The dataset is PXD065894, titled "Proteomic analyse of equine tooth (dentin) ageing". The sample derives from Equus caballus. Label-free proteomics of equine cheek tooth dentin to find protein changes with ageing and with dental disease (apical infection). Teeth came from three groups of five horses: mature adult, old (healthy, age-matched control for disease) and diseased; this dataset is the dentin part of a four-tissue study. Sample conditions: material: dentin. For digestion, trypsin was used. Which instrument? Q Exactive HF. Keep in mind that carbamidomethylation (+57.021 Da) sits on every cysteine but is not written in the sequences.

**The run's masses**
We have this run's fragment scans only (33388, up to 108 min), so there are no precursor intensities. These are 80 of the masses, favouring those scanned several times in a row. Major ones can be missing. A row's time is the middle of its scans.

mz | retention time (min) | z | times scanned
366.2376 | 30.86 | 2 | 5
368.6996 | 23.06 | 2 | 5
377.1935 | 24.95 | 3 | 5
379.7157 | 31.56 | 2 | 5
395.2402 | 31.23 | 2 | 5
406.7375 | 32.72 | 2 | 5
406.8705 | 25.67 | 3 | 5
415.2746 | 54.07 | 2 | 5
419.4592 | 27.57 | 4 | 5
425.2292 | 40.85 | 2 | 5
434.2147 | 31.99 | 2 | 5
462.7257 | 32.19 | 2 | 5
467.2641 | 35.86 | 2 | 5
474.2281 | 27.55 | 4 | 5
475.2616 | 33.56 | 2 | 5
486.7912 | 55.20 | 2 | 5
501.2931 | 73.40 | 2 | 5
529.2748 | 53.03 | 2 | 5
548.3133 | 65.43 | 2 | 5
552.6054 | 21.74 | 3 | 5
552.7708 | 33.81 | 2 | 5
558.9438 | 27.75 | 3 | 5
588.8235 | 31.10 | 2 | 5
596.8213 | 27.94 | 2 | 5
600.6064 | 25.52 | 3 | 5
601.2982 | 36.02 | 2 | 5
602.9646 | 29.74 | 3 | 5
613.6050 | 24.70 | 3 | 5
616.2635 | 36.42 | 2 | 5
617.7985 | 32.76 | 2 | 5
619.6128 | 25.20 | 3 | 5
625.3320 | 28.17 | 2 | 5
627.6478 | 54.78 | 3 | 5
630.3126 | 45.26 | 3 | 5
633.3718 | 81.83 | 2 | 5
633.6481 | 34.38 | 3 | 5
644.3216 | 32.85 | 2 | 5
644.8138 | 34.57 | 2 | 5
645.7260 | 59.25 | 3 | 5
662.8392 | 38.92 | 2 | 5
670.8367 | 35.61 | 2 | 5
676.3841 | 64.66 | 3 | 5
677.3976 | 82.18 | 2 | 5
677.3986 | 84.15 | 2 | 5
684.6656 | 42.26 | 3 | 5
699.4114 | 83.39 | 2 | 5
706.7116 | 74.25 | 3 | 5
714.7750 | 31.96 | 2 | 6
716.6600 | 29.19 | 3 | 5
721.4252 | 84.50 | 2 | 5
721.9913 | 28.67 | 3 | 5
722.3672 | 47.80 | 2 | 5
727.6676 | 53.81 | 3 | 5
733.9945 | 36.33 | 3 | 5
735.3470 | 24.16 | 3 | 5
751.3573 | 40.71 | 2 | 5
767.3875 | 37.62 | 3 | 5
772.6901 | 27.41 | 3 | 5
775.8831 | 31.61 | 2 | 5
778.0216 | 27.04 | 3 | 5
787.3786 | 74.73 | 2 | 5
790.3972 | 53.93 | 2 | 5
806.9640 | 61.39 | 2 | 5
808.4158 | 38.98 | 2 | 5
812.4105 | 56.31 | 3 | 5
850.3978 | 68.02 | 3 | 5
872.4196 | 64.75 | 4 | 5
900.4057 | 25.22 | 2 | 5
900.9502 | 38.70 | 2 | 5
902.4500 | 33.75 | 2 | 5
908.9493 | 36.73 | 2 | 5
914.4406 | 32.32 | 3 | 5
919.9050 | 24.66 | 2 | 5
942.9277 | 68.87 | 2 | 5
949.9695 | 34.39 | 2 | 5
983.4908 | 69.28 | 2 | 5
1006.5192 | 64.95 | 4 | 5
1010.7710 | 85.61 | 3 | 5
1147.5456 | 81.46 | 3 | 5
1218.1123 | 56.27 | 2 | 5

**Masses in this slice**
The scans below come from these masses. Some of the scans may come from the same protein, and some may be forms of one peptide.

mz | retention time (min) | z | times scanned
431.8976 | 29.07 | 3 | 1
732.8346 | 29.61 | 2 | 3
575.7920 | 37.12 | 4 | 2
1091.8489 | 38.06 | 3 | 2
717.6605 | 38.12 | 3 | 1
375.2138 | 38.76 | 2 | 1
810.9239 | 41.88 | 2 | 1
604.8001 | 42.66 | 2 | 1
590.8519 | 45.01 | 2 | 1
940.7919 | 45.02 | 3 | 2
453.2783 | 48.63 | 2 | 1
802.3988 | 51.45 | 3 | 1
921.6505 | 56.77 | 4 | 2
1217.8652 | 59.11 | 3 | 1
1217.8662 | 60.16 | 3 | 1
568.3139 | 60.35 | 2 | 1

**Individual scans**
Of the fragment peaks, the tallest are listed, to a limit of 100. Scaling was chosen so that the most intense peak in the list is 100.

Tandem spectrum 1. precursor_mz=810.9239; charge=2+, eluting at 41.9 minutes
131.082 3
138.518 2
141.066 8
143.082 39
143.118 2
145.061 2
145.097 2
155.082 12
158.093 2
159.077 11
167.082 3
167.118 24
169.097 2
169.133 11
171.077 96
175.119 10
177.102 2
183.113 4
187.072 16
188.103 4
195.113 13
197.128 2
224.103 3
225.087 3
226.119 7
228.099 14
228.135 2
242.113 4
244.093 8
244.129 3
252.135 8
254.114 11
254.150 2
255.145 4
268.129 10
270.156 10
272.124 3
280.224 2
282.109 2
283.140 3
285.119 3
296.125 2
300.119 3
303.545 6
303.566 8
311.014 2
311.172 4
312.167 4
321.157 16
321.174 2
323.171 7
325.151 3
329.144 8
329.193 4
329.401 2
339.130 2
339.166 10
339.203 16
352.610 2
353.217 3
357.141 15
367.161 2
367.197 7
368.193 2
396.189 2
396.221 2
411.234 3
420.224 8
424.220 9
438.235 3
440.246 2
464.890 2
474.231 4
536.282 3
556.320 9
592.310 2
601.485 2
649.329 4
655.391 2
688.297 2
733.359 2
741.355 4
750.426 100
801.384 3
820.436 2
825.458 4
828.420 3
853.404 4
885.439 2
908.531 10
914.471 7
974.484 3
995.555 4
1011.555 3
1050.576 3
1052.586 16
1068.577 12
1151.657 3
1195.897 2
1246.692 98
Top candidate: GEP(+15.99)GP(+15.99)VGSVGPVGAVGPR
Confidence: toss-up
Other candidates: GEP(+15.99)GPVGSVGP(+15.99)VGAVGPR, long shot
Source protein: Collagen type I alpha 2 chain (COL1A2, F6RTI8), if the peptide is right
Ions assigned (first sequence): y1 175.119 | y3 329.193 | y6 556.320 | y7 655.391 | y10 908.531 | y11 995.555 | y12 1052.586 | y13 1151.657 | b2 187.072 | b3 300.119 | b4 357.141 | y1-17 158.093 | y2-17 255.145 | y3-17 312.167 | y4-17 411.234 | y14-18 1246.692 | b3-18 282.109 | b4-18 339.130 | a2 159.077 | a3 272.124 | a4 329.144 | internal VGS-18 226.119 | internal VGA 228.135 | internal VGS 244.129 | internal VGP 254.150 | internal GPVG 311.172 | internal VGPV 353.217

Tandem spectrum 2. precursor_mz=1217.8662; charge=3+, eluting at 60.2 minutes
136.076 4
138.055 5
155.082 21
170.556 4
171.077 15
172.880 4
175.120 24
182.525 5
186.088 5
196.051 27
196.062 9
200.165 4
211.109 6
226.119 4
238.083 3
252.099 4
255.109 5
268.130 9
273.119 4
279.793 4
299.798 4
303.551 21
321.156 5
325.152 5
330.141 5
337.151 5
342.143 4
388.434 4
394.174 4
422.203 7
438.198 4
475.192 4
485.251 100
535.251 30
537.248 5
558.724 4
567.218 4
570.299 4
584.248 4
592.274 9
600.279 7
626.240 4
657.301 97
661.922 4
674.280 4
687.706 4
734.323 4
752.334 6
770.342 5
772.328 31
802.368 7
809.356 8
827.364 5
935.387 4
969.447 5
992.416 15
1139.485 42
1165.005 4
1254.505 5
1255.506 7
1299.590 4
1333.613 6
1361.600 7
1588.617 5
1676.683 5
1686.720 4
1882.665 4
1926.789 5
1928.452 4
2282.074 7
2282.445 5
Top candidate: unidentified

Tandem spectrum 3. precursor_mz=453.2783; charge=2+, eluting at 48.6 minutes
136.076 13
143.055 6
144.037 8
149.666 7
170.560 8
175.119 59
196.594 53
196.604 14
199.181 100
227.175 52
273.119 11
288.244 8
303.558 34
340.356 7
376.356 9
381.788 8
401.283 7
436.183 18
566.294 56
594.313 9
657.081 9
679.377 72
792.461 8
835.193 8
Top candidate: ILIIYDR
Confidence: near certain
Other candidates: none found
Source protein: a variant or close relative of Serpin family A member 1 (SERPINA1, A0A5F5PRE7)
Ions assigned: y1 175.119 | y4 566.294 | y5 679.377 | y6 792.461 | b2 227.175 | y2-17 273.119 | y3-17 436.183 | a2 199.181 | imm. Y 136.076

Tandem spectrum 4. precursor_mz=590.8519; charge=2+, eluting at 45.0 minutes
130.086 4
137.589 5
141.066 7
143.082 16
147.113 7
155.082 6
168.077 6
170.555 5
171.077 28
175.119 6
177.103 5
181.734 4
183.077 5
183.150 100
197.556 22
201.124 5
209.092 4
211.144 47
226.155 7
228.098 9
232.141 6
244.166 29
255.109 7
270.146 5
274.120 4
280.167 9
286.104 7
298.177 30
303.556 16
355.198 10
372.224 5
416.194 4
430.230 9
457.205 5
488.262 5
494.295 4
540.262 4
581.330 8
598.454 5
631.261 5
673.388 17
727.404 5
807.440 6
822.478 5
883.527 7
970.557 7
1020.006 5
Top candidate: PLSPISTIQPK
Confidence: near certain
Other candidates: none found
Source protein: TNF receptor associated factor 2 (C8G, F6Y0C1)
Ions assigned: y1 147.113 | y2 244.166 | y3 372.224 | y6 673.388 | y8 883.527 | y9 970.557 | b2 211.144 | b3 298.177 | y1-17 130.086 | y2-18 226.155 | y3-17 355.198 | b3-18 280.167 | a2 183.150 | internal LS 201.124 | internal STIQ 430.230

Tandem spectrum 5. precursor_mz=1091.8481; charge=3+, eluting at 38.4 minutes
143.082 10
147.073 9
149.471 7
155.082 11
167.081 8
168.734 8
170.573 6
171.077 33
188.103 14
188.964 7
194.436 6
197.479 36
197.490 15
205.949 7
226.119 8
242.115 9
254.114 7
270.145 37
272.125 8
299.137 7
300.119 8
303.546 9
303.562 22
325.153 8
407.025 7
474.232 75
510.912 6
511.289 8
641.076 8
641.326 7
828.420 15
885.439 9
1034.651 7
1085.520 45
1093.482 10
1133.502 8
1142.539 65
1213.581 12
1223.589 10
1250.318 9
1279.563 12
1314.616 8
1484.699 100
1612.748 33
Top candidate: GPSGP(+15.99)P(+15.99)GPDGNKGEP(+15.99)GVLGAP(+15.99)GTAGP(+15.99)SGPSGLP(+15.99)GER
Confidence: long shot
Other candidates: GPSGPP(+15.99)GP(+15.99)DGNKGEP(+15.99)GVLGAP(+15.99)GTAGP(+15.99)SGPSGLP(+15.99)GER, long shot
Source protein: Collagen type I alpha 2 chain (COL1A2, F6RTI8), if the peptide is right
Ions assigned (first sequence): y4 474.232 | y8 828.420 | y9 885.439 | y11 1085.520 | y12 1142.539 | y13 1213.581 | y14 1314.616 | y16 1484.699 | y18 1612.748 | b2 155.082 | b3 242.115 | b4 299.137 | b12 1093.482 | b14 1279.563 | b13-17 1133.502 | internal GP(+15.99)-28 143.082 | internal GP(+15.99) 171.077 | internal P(+15.99)GT-18 254.114 | internal P(+15.99)GV 270.145 | internal P(+15.99)GT 272.125 | internal GEP(+15.99) 300.119 | internal P(+15.99)GVLGA 511.289

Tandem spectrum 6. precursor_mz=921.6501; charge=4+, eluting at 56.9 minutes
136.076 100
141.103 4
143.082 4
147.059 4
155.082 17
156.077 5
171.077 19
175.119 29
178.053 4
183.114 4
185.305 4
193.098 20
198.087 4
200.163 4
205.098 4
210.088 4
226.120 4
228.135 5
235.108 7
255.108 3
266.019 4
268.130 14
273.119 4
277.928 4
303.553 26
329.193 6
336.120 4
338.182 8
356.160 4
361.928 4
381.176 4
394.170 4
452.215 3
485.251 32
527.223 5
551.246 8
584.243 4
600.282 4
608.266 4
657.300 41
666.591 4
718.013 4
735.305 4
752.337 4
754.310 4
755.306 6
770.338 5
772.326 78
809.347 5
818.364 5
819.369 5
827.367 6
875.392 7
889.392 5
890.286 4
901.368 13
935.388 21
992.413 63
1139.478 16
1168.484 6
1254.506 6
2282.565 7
Top candidate: none found

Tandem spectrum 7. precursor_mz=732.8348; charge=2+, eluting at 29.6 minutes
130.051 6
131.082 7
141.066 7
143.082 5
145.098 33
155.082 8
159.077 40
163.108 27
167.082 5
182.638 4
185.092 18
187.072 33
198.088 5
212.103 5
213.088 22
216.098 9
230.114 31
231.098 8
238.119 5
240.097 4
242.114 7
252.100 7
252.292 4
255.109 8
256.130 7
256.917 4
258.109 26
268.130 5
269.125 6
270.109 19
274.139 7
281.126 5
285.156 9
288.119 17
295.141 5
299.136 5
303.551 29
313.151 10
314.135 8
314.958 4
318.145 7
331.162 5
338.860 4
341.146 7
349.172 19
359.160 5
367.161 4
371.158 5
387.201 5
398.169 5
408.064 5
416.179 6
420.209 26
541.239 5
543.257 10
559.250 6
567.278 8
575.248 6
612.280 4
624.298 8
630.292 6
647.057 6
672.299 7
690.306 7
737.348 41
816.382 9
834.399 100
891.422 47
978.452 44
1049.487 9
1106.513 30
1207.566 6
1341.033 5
Top candidate: none found

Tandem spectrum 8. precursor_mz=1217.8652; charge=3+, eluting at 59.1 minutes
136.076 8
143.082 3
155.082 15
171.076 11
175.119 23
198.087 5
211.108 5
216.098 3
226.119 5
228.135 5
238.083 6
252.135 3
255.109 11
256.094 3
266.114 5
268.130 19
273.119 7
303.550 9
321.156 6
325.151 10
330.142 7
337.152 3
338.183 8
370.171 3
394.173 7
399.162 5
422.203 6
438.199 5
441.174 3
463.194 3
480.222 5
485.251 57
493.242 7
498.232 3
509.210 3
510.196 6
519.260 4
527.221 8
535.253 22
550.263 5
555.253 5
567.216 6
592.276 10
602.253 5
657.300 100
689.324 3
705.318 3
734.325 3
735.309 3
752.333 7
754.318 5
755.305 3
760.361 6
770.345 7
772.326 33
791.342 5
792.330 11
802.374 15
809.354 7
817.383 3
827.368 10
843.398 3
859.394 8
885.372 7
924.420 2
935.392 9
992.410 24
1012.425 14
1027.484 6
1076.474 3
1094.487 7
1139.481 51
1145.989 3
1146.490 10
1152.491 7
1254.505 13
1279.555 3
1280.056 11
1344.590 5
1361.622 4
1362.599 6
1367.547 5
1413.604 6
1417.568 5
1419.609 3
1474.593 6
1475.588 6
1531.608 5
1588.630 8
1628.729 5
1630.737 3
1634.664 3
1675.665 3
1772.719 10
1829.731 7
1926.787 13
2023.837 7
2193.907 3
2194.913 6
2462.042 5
Top candidate: GSQGSQGPAGPP(+15.99)GPP(+15.99)GPP(+15.99)GPPGPSGGGYDFGYDGDFYR
Confidence: likely
Other candidates: none found
Source protein: Collagen type I alpha 2 chain (COL1A2, F6RTI8), if the peptide is right
Ions assigned: y1 175.119 | y2 338.183 | y3 485.251 | y5 657.300 | y6 772.326 | y7 935.392 | y8 992.410 | y9 1139.481 | y10 1254.505 | y11 1417.568 | y12 1474.593 | y13 1531.608 | y14 1588.630 | y15 1675.665 | y16 1772.719 | y17 1829.731 | y18 1926.787 | y19 2023.837 | y19^2 1012.425 | y21 2193.907 | y22^2 1145.989 | y25^2 1279.555 | b3 273.119 | b4 330.142 | b7 602.253 | b9 770.345 | b10 827.368 | b11 924.420 | b13 1094.487 | b16 1361.622 | b19 1628.729 | y2-17 321.156 | y6-18 754.318 | y6-17 755.305 | b3-18 255.109 | b3-17 256.094 | b5-18 399.162 | b6-18 527.221 | b9-18 752.333 | b10-18 809.354 | b13-18 1076.474 | b16-17 1344.590 | internal P(+15.99)G-28 143.082 | internal GP 155.082 | internal P(+15.99)G 171.076 | internal SQ-18 198.087 | internal PP(+15.99) 211.108 | internal SQ 216.098 | internal GPA 226.119 | internal GPP 252.135 | internal GPP(+15.99) 268.130 | internal GPP(+15.99)G 325.151 | internal SQGP 370.171 | internal P(+15.99)GPPG 422.203 | internal P(+15.99)GPP(+15.99)G 438.199 | internal PAGPP(+15.99)G 493.242 | internal PP(+15.99)GPPG 519.260 | internal PP(+15.99)GPP(+15.99)G 535.253 | imm. Y 136.076 | y12 iso1 1475.588 | y21 iso1 2194.913

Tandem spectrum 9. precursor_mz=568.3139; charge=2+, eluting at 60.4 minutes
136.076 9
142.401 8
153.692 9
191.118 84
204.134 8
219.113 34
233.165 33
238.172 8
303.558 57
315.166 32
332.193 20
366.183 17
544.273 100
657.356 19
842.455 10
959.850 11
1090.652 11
Top candidate: AFFILPDQGK
Confidence: near certain
Other candidates: none found
Source protein: Serpin family A member 1 (SERPINA1, A0A5F5PRE7)
Ions assigned: y2 204.134 | y3 332.193 | y5 544.273 | y6 657.356 | b2 219.113 | b3 366.183 | y3-17 315.166 | a2 191.118

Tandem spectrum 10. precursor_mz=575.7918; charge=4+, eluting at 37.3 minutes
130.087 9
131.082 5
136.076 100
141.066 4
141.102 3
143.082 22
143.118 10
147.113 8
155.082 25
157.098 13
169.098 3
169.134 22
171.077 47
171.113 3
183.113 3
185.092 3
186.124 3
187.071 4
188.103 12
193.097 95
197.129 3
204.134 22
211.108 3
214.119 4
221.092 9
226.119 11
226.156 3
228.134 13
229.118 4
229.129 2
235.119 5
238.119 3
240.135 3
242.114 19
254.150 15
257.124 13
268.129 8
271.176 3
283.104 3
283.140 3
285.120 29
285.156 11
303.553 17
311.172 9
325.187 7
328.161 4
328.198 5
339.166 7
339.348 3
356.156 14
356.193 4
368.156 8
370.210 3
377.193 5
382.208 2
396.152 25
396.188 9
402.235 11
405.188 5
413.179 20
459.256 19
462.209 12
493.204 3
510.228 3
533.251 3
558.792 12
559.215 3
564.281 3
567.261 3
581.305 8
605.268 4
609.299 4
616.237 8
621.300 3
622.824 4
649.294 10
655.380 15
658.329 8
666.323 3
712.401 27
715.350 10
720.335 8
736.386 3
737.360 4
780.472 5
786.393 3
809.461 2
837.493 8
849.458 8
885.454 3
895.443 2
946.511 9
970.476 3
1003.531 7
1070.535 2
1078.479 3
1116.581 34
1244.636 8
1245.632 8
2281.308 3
Top candidate: GYP(+15.99)GNAGPVGAVGAP(+15.99)GPHGPVGPTGK
Confidence: likely
Other candidates: none found
Source protein: Collagen type I alpha 2 chain (COL1A2, F6RTI8), if the peptide is right
Ions assigned: y1 147.113 | y2 204.134 | y4 402.235 | y5 459.256 | y7 655.380 | y8 712.401 | y9 849.458 | y10 946.511 | y11 1003.531 | y12 1116.581 | y12^2 558.792 | y14 1244.636 | y14^2 622.824 | y17^2 736.386 | b2 221.092 | y1-17 130.087 | y2-18 186.124 | b6-17 559.215 | b7-17 616.237 | a2 193.097 | internal P(+15.99)G-28 143.082 | internal AV-28 143.118 | internal GP 155.082 | internal VG 157.098 | internal PV-28 169.134 | internal P(+15.99)G 171.077 | internal AV 171.113 | internal AP(+15.99) 185.092 | internal PV 197.129 | internal AGP 226.119 | internal VGA 228.134 | internal PH 235.119 | internal GAP(+15.99) 242.114 | internal GPV 254.150 | internal P(+15.99)GP 268.129 | internal P(+15.99)GN 285.120 | internal GAVG 285.156 | internal GPVG 311.172 | internal AGPV 325.187 | internal AP(+15.99)GP 339.166 | internal P(+15.99)GNA 356.156 | internal P(+15.99)GPH 405.188 | internal P(+15.99)GNAG 413.179 | internal P(+15.99)GPHG 462.209 | internal P(+15.99)GNAGP 510.228 | imm. Y 136.076 | y14 iso1 1245.632

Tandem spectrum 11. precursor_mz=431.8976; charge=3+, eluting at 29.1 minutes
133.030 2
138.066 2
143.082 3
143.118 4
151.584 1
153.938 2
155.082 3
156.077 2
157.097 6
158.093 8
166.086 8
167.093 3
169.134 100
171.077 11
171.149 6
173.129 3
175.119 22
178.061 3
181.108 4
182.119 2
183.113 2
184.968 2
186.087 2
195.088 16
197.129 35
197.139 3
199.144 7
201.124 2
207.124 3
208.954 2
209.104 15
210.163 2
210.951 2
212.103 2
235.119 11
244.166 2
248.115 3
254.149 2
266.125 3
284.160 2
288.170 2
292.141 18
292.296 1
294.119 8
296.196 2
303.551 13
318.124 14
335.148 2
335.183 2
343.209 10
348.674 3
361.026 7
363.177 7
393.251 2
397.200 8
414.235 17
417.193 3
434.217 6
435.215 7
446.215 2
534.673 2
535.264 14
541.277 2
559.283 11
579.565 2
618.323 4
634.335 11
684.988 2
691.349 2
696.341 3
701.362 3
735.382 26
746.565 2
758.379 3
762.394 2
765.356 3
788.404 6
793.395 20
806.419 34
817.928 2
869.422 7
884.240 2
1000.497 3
Top candidate: PVPGHATVTVCR
Confidence: near certain
Other candidates: none found
Source protein: Alpha-2-macroglobulin (A2M, F6RI47)
Ions assigned: y1 175.119 | y2 335.148 | y3 434.217 | y4 535.264 | y5 634.335 | y6 735.382 | y7 806.419 | y9 1000.497 | b2 197.129 | y1-17 158.093 | y2-17 318.124 | y3-17 417.193 | y7-18 788.404 | a2 169.134 | internal PG 155.082 | internal GH-28 167.093 | internal TV-28 173.129 | internal HA-28 181.108 | internal TV-18 183.113 | internal GH 195.088 | internal TV 201.124 | internal HA 209.104 | internal VPG 254.149 | internal GHA 266.125 | internal PGH 292.141 | internal PGHA 363.177

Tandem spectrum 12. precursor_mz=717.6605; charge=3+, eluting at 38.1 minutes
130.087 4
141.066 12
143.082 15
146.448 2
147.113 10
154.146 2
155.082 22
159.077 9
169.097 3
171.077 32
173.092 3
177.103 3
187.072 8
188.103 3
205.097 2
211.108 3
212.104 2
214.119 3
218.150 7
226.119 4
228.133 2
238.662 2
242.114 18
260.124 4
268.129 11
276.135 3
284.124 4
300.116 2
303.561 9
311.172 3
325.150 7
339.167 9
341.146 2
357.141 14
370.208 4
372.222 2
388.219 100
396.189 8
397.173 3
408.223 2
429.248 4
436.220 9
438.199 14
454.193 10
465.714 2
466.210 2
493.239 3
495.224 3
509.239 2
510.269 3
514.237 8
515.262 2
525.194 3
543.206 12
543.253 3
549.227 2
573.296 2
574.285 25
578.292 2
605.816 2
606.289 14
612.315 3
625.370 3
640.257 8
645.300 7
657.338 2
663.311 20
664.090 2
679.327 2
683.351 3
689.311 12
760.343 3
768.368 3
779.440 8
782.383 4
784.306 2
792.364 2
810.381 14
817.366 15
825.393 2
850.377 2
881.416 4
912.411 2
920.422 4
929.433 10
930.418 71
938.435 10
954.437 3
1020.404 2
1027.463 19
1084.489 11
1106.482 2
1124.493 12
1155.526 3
Top candidate: GEP(+15.99)GPMGEQGERGEPGAEGYK at M+3
Confidence: long shot
Other candidates: GEPGPMGEQGERGEP(+15.99)GAEGYK at M+3, long shot; GEPGPM(+15.99)GEQGERGEPGAEGYK at M+3, long shot; GEPGP(+15.99)MGEQGERGEPGAEGYK at M+3, long shot
Source protein: Collagen alpha-1(XXIV) chain (COL24A1, A0A9L0RAM8), if the peptide is right
Ions assigned (first sequence): y1 147.113 | b2 187.072 | b3 300.116 | b4 357.141 | b5 454.193 | y1-17 130.087 | y6-18 606.289 | a2 159.077

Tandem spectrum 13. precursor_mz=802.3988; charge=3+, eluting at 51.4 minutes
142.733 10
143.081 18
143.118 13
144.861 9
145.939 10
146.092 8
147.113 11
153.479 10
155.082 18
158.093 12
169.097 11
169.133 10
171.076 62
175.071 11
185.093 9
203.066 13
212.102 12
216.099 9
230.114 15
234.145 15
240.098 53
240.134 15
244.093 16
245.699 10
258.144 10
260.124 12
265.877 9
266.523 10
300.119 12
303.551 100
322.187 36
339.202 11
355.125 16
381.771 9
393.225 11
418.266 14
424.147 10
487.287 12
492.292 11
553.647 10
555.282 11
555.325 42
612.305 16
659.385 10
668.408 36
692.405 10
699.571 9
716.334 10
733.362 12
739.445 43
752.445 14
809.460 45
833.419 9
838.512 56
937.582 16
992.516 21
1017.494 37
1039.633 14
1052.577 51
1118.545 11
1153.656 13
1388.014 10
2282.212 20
Top candidate: Q(+0.98)QNSQGGFSSTQDTVVALHALSK at M+1
Confidence: toss-up
Other candidates: QQNSQ(+0.98)GGFSSTQDTVVALHALSK at M+1, long shot
Source protein: Alpha-2-macroglobulin (A2M, F6RI47), if the peptide is right
Ions assigned (first sequence): y1 147.113 | y2 234.145 | y4 418.266 | y5 555.325 | y6 668.408 | y7 739.445 | y8 838.512 | y9 937.582 | y11 1153.656 | b2-18 240.098 | b3-17 355.125 | a2 230.114 | internal ALH 322.187 | internal ALHA 393.225

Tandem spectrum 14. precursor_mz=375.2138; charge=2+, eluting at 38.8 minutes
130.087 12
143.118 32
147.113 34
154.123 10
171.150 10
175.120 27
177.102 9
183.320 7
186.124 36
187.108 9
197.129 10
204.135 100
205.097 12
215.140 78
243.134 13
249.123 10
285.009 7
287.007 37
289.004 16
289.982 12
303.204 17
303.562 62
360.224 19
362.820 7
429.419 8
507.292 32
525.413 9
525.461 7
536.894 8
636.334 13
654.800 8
Top candidate: LEFGVGK
Confidence: near certain
Other candidates: none found
Source protein: Collagen alpha-1(XXIV) chain (COL24A1, A0A9L0RAM8)
Ions assigned: y1 147.113 | y2 204.135 | y3 303.204 | y4 360.224 | y5 507.292 | y6 636.334 | b2 243.134 | y1-17 130.087 | y2-18 186.124 | y2-17 187.108 | a2 215.140 | internal FG-28 177.102 | internal FG 205.097

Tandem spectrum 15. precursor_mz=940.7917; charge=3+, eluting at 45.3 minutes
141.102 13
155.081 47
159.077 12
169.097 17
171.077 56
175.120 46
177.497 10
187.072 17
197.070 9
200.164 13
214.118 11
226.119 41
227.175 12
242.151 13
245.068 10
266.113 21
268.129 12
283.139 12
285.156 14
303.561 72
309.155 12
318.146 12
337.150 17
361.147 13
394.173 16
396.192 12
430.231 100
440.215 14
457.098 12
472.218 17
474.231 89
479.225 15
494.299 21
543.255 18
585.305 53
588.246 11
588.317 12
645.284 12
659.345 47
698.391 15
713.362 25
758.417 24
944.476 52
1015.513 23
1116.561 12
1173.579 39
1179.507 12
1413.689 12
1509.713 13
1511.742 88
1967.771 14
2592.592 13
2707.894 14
Top candidate: GEQGPAGPP(+15.99)GFQGLP(+15.99)GPAGTAGEVGKP(+15.99)GER
Confidence: long shot
Other candidates: none found
Source protein: Collagen type I alpha 2 chain (COL1A2, F6RTI8), if the peptide is right
Ions assigned: y1 175.120 | y4 474.231 | y6 659.345 | y7 758.417 | y9 944.476 | y10 1015.513 | y11 1116.561 | y12 1173.579 | y16 1511.742 | b2 187.072 | y5-17 585.305 | b13-17 1179.507 | a2 159.077 | internal GPA 226.119 | internal GPP(+15.99) 268.129 | internal QGP 283.139 | internal P(+15.99)GF 318.146 | internal PP(+15.99)GFQ 543.255

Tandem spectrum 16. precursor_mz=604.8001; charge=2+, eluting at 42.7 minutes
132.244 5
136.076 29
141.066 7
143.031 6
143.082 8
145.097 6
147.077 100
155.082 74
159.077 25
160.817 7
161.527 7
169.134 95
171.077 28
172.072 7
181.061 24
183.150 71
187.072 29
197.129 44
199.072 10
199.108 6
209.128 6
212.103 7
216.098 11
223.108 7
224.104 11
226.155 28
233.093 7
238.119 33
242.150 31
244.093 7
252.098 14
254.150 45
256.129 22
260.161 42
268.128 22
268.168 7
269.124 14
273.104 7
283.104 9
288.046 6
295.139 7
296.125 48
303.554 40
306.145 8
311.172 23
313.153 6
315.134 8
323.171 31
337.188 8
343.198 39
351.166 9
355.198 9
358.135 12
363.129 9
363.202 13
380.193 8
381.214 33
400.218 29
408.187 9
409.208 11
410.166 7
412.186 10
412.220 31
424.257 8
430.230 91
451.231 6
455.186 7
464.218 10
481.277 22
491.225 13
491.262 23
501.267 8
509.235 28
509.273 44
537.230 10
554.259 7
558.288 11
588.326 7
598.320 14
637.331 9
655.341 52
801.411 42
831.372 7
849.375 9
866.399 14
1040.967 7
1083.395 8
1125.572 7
Top candidate: GENGPVGPTGPVGA
Confidence: near certain
Other candidates: none found
Source protein: Collagen type I alpha 2 chain (COL1A2, F6RTI8)
Ions assigned: y2 147.077 | y4 343.198 | y5 400.218 | y6 501.267 | y7 598.320 | y8 655.341 | b2 187.072 | b4 358.135 | b5 455.186 | b6 554.259 | b10 866.399 | y8-18 637.331 | b3-18 283.104 | b6-17 537.230 | b10-17 849.375 | a2 159.077 | internal GPT-18 238.119 | internal GPV 254.150 | internal GPT 256.129 | internal NGP 269.124 | internal GPVG 311.172 | internal GPTG 313.153 | internal VGPT 355.198 | internal PVGPTG 509.273

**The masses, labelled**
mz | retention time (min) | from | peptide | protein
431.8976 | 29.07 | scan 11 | PVPGHATVTVCR | A2M
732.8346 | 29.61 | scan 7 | no label | -
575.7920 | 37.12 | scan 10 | GYP(+15.99)GNAGPVGAVGAP(+15.99)GPHGPVGPTGK (uncertain) | COL1A2, if the peptide is right
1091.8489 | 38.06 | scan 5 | GPSGP(+15.99)P(+15.99)GPDGNKGEP(+15.99)GVLGAP(+15.99)GTAGP(+15.99)SGPSGLP(+15.99)GER (only a guess) | COL1A2, if the peptide is right
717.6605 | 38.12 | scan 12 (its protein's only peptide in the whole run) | GEP(+15.99)GPMGEQGERGEPGAEGYK at M+3 (only a guess) | COL24A1, if the peptide is right (rests on one peptide)
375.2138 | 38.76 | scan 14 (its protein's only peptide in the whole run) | LEFGVGK | COL24A1 (rests on one peptide)
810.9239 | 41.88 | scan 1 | GEP(+15.99)GP(+15.99)VGSVGPVGAVGPR (only a guess) | COL1A2, if the peptide is right
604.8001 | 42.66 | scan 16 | GENGPVGPTGPVGA | COL1A2
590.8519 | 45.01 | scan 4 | PLSPISTIQPK | C8G
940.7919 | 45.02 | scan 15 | GEQGPAGPP(+15.99)GFQGLP(+15.99)GPAGTAGEVGKP(+15.99)GER (only a guess) | COL1A2, if the peptide is right
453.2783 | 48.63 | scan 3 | ILIIYDR | a variant or close relative of SERPINA1
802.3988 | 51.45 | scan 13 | Q(+0.98)QNSQGGFSSTQDTVVALHALSK at M+1 (uncertain) | A2M, if the peptide is right
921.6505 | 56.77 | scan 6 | no label | -
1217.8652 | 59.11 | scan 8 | GSQGSQGPAGPP(+15.99)GPP(+15.99)GPP(+15.99)GPPGPSGGGYDFGYDGDFYR (uncertain) | COL1A2, if the peptide is right
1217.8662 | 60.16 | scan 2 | no label | -
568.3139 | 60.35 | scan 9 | AFFILPDQGK | SERPINA1

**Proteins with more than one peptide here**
- Scans 3 and 9: 2 peptides of Serpin family A member 1 (SERPINA1, A0A5F5PRE7) or of its close relatives.